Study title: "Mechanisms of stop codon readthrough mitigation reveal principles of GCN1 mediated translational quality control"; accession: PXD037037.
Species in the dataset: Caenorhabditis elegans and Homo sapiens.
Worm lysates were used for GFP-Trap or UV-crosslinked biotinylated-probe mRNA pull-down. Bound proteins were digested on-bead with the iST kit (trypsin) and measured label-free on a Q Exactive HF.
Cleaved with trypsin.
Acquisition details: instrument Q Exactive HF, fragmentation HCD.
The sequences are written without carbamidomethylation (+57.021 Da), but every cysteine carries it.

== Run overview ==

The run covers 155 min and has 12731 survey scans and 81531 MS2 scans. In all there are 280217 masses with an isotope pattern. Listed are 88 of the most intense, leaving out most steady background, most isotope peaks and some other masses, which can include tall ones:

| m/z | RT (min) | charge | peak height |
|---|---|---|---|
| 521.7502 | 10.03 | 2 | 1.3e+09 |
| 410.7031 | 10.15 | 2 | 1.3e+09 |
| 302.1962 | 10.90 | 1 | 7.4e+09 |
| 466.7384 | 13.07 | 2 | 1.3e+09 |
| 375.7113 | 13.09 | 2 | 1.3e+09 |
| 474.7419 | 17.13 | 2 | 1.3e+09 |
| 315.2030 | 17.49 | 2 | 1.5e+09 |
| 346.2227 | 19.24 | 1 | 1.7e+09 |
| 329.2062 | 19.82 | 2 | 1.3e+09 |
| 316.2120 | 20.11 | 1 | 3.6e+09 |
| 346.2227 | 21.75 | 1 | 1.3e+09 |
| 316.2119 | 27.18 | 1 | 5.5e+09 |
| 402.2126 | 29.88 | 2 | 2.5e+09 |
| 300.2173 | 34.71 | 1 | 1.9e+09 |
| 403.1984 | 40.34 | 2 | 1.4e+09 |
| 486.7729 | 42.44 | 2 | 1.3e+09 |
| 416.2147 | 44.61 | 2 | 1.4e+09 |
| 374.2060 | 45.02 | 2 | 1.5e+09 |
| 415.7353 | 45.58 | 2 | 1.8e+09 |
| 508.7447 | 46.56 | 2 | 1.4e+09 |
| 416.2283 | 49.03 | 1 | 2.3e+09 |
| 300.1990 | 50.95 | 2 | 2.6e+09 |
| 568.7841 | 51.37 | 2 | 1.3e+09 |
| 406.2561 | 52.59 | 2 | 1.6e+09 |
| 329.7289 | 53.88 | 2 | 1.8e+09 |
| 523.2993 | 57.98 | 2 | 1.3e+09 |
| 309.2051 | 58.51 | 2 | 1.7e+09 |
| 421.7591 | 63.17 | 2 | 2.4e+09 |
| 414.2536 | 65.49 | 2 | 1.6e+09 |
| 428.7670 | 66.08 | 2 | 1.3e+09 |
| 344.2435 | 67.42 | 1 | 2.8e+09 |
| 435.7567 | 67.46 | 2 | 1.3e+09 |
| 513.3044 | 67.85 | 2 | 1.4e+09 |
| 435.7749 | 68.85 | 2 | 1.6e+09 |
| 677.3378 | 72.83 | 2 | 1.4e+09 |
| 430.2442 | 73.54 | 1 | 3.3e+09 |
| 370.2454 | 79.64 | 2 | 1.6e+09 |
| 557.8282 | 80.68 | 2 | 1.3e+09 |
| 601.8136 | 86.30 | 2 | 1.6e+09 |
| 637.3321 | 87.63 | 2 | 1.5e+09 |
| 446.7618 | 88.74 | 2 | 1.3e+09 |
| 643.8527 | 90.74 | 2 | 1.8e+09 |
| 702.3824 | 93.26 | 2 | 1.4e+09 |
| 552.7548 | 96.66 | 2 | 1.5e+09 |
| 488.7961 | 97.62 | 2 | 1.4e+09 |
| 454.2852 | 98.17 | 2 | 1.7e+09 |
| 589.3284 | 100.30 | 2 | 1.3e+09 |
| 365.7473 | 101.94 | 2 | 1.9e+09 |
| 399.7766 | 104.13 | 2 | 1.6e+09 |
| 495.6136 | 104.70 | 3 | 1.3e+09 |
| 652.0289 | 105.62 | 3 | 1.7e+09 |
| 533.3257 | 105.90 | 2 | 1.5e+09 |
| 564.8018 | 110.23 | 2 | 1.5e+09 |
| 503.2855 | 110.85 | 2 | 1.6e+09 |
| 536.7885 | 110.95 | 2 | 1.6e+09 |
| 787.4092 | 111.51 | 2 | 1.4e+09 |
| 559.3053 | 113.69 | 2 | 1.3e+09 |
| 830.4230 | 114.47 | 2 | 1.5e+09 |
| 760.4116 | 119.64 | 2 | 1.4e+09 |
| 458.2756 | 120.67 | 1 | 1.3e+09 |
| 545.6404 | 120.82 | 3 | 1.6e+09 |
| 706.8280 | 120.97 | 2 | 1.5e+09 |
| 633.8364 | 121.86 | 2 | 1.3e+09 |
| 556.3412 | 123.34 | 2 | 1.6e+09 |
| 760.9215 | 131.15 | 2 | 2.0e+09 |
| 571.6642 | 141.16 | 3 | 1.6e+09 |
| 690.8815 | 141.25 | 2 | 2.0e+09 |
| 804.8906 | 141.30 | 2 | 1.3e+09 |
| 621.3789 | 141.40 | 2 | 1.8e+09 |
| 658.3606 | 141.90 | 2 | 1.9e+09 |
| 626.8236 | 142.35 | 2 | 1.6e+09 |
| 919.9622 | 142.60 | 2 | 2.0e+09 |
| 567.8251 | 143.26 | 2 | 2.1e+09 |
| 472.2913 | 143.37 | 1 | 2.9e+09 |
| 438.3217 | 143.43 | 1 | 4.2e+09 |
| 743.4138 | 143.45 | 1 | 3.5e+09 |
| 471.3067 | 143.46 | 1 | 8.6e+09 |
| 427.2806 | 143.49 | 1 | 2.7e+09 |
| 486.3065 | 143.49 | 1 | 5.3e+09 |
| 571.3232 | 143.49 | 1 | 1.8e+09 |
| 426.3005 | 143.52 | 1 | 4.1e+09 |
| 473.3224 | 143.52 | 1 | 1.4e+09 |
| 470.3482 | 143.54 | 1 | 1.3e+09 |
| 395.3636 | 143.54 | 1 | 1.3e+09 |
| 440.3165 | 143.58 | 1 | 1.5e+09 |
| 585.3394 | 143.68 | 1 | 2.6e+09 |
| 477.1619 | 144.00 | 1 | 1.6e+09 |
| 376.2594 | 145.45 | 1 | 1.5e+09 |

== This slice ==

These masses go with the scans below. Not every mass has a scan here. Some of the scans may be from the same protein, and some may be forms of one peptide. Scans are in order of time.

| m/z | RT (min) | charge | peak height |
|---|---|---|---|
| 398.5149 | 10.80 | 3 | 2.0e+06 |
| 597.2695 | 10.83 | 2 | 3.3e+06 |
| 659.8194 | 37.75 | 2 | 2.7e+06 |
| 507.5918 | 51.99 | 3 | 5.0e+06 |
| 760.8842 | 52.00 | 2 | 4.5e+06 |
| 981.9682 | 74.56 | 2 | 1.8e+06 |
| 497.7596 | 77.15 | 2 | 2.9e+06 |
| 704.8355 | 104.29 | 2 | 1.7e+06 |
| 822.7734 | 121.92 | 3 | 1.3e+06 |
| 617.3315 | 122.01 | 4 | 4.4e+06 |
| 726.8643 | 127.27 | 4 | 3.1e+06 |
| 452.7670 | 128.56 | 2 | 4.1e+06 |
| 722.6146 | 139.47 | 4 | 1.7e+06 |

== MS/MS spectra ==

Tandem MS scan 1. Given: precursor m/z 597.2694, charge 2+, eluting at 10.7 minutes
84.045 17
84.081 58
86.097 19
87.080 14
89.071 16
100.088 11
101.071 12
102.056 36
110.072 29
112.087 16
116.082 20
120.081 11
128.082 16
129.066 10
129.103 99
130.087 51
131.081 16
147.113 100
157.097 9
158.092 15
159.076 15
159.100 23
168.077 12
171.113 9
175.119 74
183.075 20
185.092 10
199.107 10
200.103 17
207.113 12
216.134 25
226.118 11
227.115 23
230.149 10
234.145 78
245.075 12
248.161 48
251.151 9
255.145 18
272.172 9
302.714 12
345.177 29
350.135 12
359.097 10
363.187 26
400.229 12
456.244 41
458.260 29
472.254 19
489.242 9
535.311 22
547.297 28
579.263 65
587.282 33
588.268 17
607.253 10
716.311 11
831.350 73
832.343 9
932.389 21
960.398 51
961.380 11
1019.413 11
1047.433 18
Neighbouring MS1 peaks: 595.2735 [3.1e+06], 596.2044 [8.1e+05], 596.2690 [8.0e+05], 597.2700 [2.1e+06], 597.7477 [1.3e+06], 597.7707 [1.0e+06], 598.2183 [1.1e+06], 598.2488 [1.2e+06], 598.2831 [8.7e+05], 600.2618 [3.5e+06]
Peak annotations: 147.113 -> y1+, 129.103 -> y1-H2O+, 234.145 -> y2+, 831.350 -> b7+, 84.081 -> immonium K-NH3, 960.398 -> b8+, 130.087 -> y1-NH3+, 102.056 -> immonium E, 587.282 -> b5+, 345.177 -> y3-H2O+, 363.187 -> y3+, 216.134 -> y2-H2O+, 227.115 -> b2-NH3+, 932.389 -> y8-H2O+, 86.097 -> immonium L/I, 472.254 -> b4+, 1047.433 -> b9+, 588.268 -> prec-H2O++, 84.045 -> immonium E-H2O, 112.087 -> immonium R-NH3, 716.311 -> b6+, 607.253 -> y5+
Putative peptide: SRIDDEDESK
Match confidence: 99%
Could also be: none found
From: Uncharacterized protein (CELE_R04D3.3, Q21713)

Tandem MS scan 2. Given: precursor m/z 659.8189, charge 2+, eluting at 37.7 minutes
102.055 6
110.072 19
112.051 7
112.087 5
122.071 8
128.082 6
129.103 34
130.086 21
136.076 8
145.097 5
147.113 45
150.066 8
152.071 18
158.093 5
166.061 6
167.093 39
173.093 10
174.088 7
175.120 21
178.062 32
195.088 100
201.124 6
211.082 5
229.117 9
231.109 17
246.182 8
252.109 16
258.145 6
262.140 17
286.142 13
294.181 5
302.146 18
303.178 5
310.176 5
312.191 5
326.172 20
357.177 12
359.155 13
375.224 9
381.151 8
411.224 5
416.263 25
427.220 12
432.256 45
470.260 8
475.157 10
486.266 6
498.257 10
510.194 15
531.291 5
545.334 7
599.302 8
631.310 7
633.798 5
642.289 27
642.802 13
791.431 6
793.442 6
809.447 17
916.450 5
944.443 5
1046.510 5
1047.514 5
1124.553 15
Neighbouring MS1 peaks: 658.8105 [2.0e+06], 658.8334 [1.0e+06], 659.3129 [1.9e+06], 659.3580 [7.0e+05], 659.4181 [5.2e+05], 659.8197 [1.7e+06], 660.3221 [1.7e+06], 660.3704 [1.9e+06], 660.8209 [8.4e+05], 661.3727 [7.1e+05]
Peak annotations: no assignments
Putative peptide: unknown

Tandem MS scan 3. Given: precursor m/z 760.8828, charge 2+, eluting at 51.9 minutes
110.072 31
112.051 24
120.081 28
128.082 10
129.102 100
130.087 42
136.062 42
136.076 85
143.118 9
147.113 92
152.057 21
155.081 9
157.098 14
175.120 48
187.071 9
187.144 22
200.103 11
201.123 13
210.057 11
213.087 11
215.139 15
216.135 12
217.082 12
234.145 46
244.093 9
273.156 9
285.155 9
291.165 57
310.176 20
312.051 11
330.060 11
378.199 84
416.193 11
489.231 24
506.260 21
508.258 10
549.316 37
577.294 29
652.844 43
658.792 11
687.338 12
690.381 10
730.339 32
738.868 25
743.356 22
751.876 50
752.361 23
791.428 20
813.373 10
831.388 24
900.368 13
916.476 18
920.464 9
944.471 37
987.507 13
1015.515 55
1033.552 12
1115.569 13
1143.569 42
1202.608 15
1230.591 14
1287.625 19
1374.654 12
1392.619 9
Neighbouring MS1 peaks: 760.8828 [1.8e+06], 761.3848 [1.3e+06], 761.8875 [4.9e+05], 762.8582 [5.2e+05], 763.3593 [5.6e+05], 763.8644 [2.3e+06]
Peak annotations: 129.102 -> y1-H2O+, 147.113 -> y1+, 378.199 -> y4+, 291.165 -> y3+, 1015.515 -> b9+, 751.876 -> prec-H2O++, 234.145 -> y2+, 652.844 -> y12++, 1143.569 -> b10+, 130.087 -> y1-NH3+, 944.471 -> b8+, 730.339 -> b6+, 577.294 -> y6+, 831.388 -> b7+, 489.231 -> y5-NH3+, 752.361 -> prec-NH3++, 187.144 -> TL-CO internal, 506.260 -> y5+, 791.428 -> y8+, 1287.625 -> b12+, 916.476 -> a8+, 215.139 -> TL internal, 1202.608 -> a11+, 1230.591 -> b11+, 987.507 -> a9+, 1115.569 -> a10+, 1033.552 -> y10+, 1374.654 -> b13+, 216.135 -> y2-H2O+, 217.082 -> b2+, 200.103 -> AQ internal, 416.193 -> b7++, 690.381 -> y7+, 813.373 -> b7-H2O+, 508.258 -> b9++, 273.156 -> y3-H2O+, 920.464 -> y9+
Putative peptide: TDRDLETLAQSGSK
Match confidence: 99%
Could also be: none found
From: Uncharacterized protein (CELE_R04D3.3, Q21713)

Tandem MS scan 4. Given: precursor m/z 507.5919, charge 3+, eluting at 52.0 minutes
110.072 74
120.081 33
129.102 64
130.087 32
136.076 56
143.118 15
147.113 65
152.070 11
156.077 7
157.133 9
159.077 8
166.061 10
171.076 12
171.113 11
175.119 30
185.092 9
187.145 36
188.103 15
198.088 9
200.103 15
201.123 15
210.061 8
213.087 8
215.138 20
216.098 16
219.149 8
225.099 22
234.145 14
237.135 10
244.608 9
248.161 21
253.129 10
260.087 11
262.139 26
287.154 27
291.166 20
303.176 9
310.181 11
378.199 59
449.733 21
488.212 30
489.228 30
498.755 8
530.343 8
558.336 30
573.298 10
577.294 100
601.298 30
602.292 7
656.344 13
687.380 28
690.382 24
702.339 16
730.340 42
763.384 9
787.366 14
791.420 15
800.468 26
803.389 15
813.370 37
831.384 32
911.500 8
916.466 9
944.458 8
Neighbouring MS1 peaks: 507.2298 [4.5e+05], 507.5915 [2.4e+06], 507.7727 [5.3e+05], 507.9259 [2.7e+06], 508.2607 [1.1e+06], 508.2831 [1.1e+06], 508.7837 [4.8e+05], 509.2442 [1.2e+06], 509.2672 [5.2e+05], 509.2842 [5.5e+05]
Same neutral mass as scan 3, at another charge and at about the same time. Shared peaks include that scan's b8+, y1+, y2+, y3+, y4+, y6+, y7+ and y8+.
Peak annotations: 577.294 -> y6+, 147.113 -> y1+, 129.102 -> y1-H2O+, 378.199 -> y4+, 730.340 -> b6+, 813.370 -> b7-H2O+, 831.384 -> b7+, 130.087 -> y1-NH3+, 488.212 -> b4+, 601.298 -> b5+, 489.228 -> y5-NH3+, 690.382 -> y7+, 291.166 -> y3+, 702.339 -> a6+, 803.389 -> a7+, 791.420 -> y8+, 234.145 -> y2+, 573.298 -> a5+, 244.608 -> b4++, 944.458 -> b8+
Putative peptide: TDRDLETLAQSGSK
Match confidence: 99%
Could also be: none found
From: Uncharacterized protein (CELE_R04D3.3, Q21713)

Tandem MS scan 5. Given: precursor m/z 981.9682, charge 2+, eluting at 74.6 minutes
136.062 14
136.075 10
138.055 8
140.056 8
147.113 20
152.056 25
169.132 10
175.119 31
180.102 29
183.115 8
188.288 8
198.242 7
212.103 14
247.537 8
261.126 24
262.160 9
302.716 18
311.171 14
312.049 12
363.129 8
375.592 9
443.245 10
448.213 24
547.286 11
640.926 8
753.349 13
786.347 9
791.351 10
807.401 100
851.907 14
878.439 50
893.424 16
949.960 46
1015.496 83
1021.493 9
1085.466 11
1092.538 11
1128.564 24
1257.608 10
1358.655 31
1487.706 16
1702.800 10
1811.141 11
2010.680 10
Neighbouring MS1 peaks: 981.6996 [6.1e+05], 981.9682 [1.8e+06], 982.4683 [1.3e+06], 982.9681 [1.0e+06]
Peak annotations: 807.401 -> y7+, 1015.496 -> y9+, 878.439 -> y8+, 949.960 -> prec-CH4SO++, 175.119 -> y1+, 1358.655 -> y12+, 448.213 -> y4+, 261.126 -> b2+, 1128.564 -> y10+, 1487.706 -> y13+, 311.171 -> b3-CH4SO+, 851.907 -> y15++, 1092.538 -> b10-CH4SO+, 547.286 -> y5+, 1702.800 -> y15+, 136.075 -> immonium Y, 1257.608 -> y11+, 1021.493 -> b9-CH4SO+
Putative peptide: IM(ox)NTETEIHAPYVSGER
Match confidence: 99%
Could also be: none found
From: Phosphatidylserine decarboxylase proenzyme, mitochondrial (psd-1, Q10949)

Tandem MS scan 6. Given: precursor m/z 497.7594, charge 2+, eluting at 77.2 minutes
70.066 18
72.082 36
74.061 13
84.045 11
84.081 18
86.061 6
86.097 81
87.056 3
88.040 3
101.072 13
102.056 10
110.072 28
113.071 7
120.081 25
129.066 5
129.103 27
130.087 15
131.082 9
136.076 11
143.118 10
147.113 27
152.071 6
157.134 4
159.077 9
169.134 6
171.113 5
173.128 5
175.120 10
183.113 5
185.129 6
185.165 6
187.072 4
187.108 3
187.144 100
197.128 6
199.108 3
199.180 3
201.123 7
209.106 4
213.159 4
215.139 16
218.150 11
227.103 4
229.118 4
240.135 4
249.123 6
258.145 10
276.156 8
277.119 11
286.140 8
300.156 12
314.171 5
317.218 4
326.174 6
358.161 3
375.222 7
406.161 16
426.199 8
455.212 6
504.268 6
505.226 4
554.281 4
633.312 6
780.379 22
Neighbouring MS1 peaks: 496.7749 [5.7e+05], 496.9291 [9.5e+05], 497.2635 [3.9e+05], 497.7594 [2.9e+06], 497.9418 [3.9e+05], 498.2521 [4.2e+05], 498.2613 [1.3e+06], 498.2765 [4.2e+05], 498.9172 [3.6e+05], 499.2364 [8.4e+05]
Peak annotations: 187.144 -> a2+, 86.097 -> immonium L/I, 72.082 -> immonium V, 147.113 -> y1+, 129.103 -> y1-H2O+, 120.081 -> immonium F, 780.379 -> y6+, 84.081 -> immonium K-NH3, 406.161 -> FEE internal, 215.139 -> b2+, 130.087 -> y1-NH3+, 74.061 -> a1+, 84.045 -> immonium E-H2O, 277.119 -> FE internal, 102.056 -> immonium E, 258.145 -> y2-H2O+, 276.156 -> y2+, 201.123 -> EV-CO internal, 375.222 -> y3+, 633.312 -> y5+, 197.128 -> b2-H2O+, 504.268 -> y4+, 249.123 -> FE-CO internal, 229.118 -> EV internal, 505.226 -> FEEV internal, 358.161 -> EEV internal
Putative peptide: TLFEEVEK
Match confidence: 99%
Could also be: none found
From: Sulfatase domain-containing protein (CELE_Y41E3.1, O62436)

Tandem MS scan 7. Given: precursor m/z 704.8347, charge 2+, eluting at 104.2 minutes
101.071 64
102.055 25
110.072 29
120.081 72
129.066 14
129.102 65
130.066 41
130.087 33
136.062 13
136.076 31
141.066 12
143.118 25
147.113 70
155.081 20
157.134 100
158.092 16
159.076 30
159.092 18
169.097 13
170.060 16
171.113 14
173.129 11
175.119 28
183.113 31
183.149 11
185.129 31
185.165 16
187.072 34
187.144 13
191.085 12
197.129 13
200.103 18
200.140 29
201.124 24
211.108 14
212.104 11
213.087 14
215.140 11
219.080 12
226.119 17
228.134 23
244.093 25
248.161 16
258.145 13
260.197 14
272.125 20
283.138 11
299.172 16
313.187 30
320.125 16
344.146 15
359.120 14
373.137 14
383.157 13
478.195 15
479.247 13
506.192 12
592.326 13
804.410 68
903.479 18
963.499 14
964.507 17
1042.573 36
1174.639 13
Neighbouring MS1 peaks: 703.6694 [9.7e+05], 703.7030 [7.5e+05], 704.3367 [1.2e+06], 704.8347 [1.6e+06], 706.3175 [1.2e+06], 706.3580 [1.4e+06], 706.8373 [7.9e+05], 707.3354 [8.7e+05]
Peak annotations: 120.081 -> immonium F, 147.113 -> y1+, 804.410 -> y8+, 129.102 -> y1-H2O+, 187.072 -> b2+, 130.087 -> y1-NH3+, 159.076 -> a2+, 244.093 -> ADG internal, 903.479 -> y9+, 320.125 -> DGF internal, 248.161 -> y2+, 478.195 -> a5+, 359.120 -> b4+, 592.326 -> y6+, 258.145 -> LSG internal, 479.247 -> y5+, 506.192 -> b5+
Putative peptide: DADGFVPDLSGSTK
Match confidence: 99%
Could also be: none found
From: Sulfatase domain-containing protein (CELE_Y41E3.1, O62436)

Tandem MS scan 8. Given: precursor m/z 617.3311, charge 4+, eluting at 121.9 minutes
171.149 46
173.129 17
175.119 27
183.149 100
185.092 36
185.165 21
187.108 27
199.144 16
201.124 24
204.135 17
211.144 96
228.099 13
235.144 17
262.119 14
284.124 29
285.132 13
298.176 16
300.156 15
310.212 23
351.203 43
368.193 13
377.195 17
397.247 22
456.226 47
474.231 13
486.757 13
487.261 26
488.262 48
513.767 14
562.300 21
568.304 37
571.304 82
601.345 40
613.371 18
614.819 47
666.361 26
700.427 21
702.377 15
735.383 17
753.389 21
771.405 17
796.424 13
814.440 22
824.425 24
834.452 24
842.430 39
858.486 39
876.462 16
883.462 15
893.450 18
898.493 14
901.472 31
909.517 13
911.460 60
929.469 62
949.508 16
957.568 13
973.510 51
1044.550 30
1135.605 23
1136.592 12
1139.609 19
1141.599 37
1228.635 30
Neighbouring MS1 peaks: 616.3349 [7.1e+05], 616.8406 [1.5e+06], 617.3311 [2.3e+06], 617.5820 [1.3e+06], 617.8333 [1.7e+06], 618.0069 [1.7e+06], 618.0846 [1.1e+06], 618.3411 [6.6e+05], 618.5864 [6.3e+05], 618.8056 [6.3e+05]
Peak annotations: 183.149 -> PI-CO internal, 211.144 -> PI internal, 571.304 -> y11++, 929.469 -> b9+, 911.460 -> b9-H2O+, 973.510 -> y9+, 488.262 -> y4+, 456.226 -> b4-H2O+, 614.819 -> y12++, 351.203 -> y3+, 601.345 -> y5+, 842.430 -> b8+, 858.486 -> y8+, 1141.599 -> y11+, 185.092 -> SP internal, 901.472 -> a9+, 1044.550 -> y10+, 1228.635 -> y12+, 284.124 -> PAD internal, 187.108 -> y2-NH3+, 487.261 -> y9++, 666.361 -> b6-H2O+, 201.124 -> y5+++, 824.425 -> b8-H2O+, 310.212 -> PLV internal, 814.440 -> a8+, 397.247 -> SPLV internal, 700.427 -> y6+, 562.300 -> y11-H2O++, 753.389 -> b7-H2O+, 1139.609 -> b11+, 377.195 -> b7-H2O++, 204.135 -> y2+, 771.405 -> b7+, 298.176 -> PIS internal, 883.462 -> y18-NH3++, 513.767 -> b10++, 474.231 -> b4+
Putative peptide: ESTRPISASPLVSPADGTVLHFGK
Match confidence: 99%
Could also be: none found
From: Phosphatidylserine decarboxylase proenzyme, mitochondrial (psd-1, Q10949)

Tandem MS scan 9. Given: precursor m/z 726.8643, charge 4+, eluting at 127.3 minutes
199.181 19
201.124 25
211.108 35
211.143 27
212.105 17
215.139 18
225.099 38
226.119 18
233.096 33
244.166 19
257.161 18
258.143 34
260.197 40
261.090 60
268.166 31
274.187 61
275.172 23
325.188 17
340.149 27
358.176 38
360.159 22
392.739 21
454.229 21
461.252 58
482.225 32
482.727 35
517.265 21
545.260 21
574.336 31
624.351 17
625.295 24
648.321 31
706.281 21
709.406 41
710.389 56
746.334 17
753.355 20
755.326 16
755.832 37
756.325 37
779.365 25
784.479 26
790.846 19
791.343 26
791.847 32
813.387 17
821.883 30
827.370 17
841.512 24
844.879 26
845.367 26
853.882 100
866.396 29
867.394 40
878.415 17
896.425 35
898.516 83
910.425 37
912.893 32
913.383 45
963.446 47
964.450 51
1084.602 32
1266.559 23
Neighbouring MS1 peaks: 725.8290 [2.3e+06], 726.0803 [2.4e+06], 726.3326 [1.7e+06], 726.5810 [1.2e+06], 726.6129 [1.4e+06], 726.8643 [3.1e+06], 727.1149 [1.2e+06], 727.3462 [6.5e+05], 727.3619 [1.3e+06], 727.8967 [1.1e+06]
Peak annotations: 853.882 -> b17++, 898.516 -> y8+, 461.252 -> y3+, 225.099 -> b2+, 910.425 -> b18++, 258.143 -> y2-NH3+, 1084.602 -> y9+, 268.166 -> GPL internal, 574.336 -> y4+, 845.367 -> b17-NH3++, 844.879 -> b17-H2O++, 784.479 -> y6+, 625.295 -> b6+, 275.172 -> y2+, 1266.559 -> b12+, 392.739 -> y6++, 753.355 -> b7+, 257.161 -> y2-H2O+, 212.105 -> GGP internal, 325.188 -> GGPL internal, 746.334 -> b14++
Putative peptide: HSETGLQGM(ox)TAHPQSAGIWGGPLLWQK at M+1
Match confidence: 85%
Could also be: none found
From: Complex I-B14.7 (nduf-11, Q17512)

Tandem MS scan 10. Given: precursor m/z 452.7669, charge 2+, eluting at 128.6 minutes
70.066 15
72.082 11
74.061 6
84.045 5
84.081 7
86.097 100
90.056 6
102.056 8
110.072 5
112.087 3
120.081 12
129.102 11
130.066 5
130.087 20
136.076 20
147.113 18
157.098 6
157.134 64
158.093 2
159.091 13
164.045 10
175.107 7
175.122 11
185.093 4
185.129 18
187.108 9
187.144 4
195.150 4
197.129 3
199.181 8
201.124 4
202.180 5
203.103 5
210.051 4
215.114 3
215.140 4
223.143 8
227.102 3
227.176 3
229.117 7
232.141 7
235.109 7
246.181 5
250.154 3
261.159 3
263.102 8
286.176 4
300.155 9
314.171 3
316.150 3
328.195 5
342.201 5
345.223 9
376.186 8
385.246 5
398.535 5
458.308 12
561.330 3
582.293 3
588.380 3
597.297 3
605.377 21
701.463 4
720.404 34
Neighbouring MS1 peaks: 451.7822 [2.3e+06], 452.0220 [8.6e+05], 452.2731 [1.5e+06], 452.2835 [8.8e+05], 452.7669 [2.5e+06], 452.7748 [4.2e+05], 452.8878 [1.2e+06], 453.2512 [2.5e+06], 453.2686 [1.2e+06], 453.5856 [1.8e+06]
Peak annotations: 86.097 -> immonium L/I, 157.134 -> a2+, 720.404 -> y6+, 605.377 -> y5+, 185.129 -> b2+, 458.308 -> y4+, 120.081 -> immonium F, 345.223 -> y3+, 300.155 -> b3+, 199.181 -> LL-CO internal, 376.186 -> LDF internal, 263.102 -> DF internal, 232.141 -> y2+, 235.109 -> DF-CO internal, 229.117 -> LD internal, 328.195 -> y3-NH3+, 201.124 -> LD-CO internal, 227.176 -> LL internal, 112.087 -> immonium R-NH3, 261.159 -> FL internal, 215.114 -> y2-NH3+, 158.093 -> y1-NH3+
Putative peptide: ALDFLLGR
Match confidence: 99%
Could also be: none found
From: GPI transamidase component PIG-S (pigs-1, Q22496)

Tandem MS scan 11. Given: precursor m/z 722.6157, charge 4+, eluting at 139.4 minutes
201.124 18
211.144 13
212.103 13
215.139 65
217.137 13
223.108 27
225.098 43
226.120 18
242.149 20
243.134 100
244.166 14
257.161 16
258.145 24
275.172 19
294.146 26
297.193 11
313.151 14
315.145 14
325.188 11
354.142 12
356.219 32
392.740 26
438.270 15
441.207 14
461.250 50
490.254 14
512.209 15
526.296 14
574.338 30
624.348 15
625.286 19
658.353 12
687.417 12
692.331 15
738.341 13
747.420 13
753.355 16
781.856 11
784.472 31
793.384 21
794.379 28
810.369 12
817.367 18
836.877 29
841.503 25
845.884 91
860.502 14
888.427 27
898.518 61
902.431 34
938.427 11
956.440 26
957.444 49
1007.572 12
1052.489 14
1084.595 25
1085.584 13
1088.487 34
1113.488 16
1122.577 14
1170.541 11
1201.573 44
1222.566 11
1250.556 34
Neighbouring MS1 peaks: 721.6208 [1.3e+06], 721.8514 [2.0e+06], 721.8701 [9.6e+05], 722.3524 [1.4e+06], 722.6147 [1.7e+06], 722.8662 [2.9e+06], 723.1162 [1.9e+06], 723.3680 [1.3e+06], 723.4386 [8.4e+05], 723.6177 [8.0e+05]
Peak annotations: 845.884 -> b17++, 898.518 -> y8+, 461.250 -> y3+, 225.098 -> b2+, 1250.556 -> b12+, 902.431 -> b18++, 784.472 -> y6+, 574.338 -> y4+, 836.877 -> b17-H2O++, 392.740 -> y6++, 841.503 -> y7+, 1084.595 -> y9+, 258.145 -> y2-NH3+, 242.149 -> LQ internal, 625.286 -> b6+, 275.172 -> y2+, 817.367 -> b16++, 226.120 -> PQ internal, 257.161 -> y2-H2O+, 753.355 -> b7+, 1113.488 -> b11+, 512.209 -> b5+, 1052.489 -> b21++, 441.207 -> PQSAG internal, 313.151 -> b6++, 315.145 -> WQ internal, 211.144 -> PL internal, 212.103 -> GGP internal, 738.341 -> b14++, 354.142 -> b3+, 810.369 -> b8+, 687.417 -> y5+, 325.188 -> GGPL internal, 1222.566 -> a12+, 781.856 -> b15++
Putative peptide: HSETGLQGMTAHPQSAGIWGGPLLWQK
Match confidence: 99%
Could also be: none found
From: Complex I-B14.7 (nduf-11, Q17512)
Probable co-eluting peptide: IELMYTMADLDK, charge 2, m/z 721.85; its peaks: 243.134 -> b2+, 356.219 -> b3+, 490.254 -> y4+, 692.331 -> y6+, 956.440 -> y8+

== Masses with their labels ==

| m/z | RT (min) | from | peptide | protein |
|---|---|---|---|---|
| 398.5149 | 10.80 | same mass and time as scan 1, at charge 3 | SRIDDEDESK | Uncharacterized protein (Q21713) |
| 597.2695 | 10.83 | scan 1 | SRIDDEDESK | Uncharacterized protein (Q21713) |
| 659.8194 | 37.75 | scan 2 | not assigned | - |
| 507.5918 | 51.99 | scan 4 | TDRDLETLAQSGSK | Uncharacterized protein (Q21713) |
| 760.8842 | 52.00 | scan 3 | TDRDLETLAQSGSK | Uncharacterized protein (Q21713) |
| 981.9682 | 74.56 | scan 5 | IM(ox)NTETEIHAPYVSGER | psd-1 |
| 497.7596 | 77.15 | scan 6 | TLFEEVEK | Sulfatase domain-containing protein (O62436) |
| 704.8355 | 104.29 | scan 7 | DADGFVPDLSGSTK | Sulfatase domain-containing protein (O62436) |
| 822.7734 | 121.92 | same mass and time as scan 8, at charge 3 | ESTRPISASPLVSPADGTVLHFGK | psd-1 |
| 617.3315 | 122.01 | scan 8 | ESTRPISASPLVSPADGTVLHFGK | psd-1 |
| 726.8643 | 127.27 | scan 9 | HSETGLQGM(ox)TAHPQSAGIWGGPLLWQK at M+1 | nduf-11 |
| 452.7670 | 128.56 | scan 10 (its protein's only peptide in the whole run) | ALDFLLGR | pigs-1 (rests on one peptide) |
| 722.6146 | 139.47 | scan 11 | HSETGLQGMTAHPQSAGIWGGPLLWQK | nduf-11 |

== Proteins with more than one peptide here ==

- Scans 1, 3 and 4: 2 peptides of Uncharacterized protein (CELE_R04D3.3, Q21713). These scans cover residues 221-234 and 361-370 of its 430 residues.
- Scans 5 and 8: 2 peptides of Phosphatidylserine decarboxylase proenzyme, mitochondrial (psd-1, Q10949). These scans cover residues 166-189 and 320-336 of its 377 residues.
- Scans 6 and 7: 2 peptides of Sulfatase domain-containing protein (CELE_Y41E3.1, O62436). These scans cover residues 337-344 and 600-613 of its 682 residues.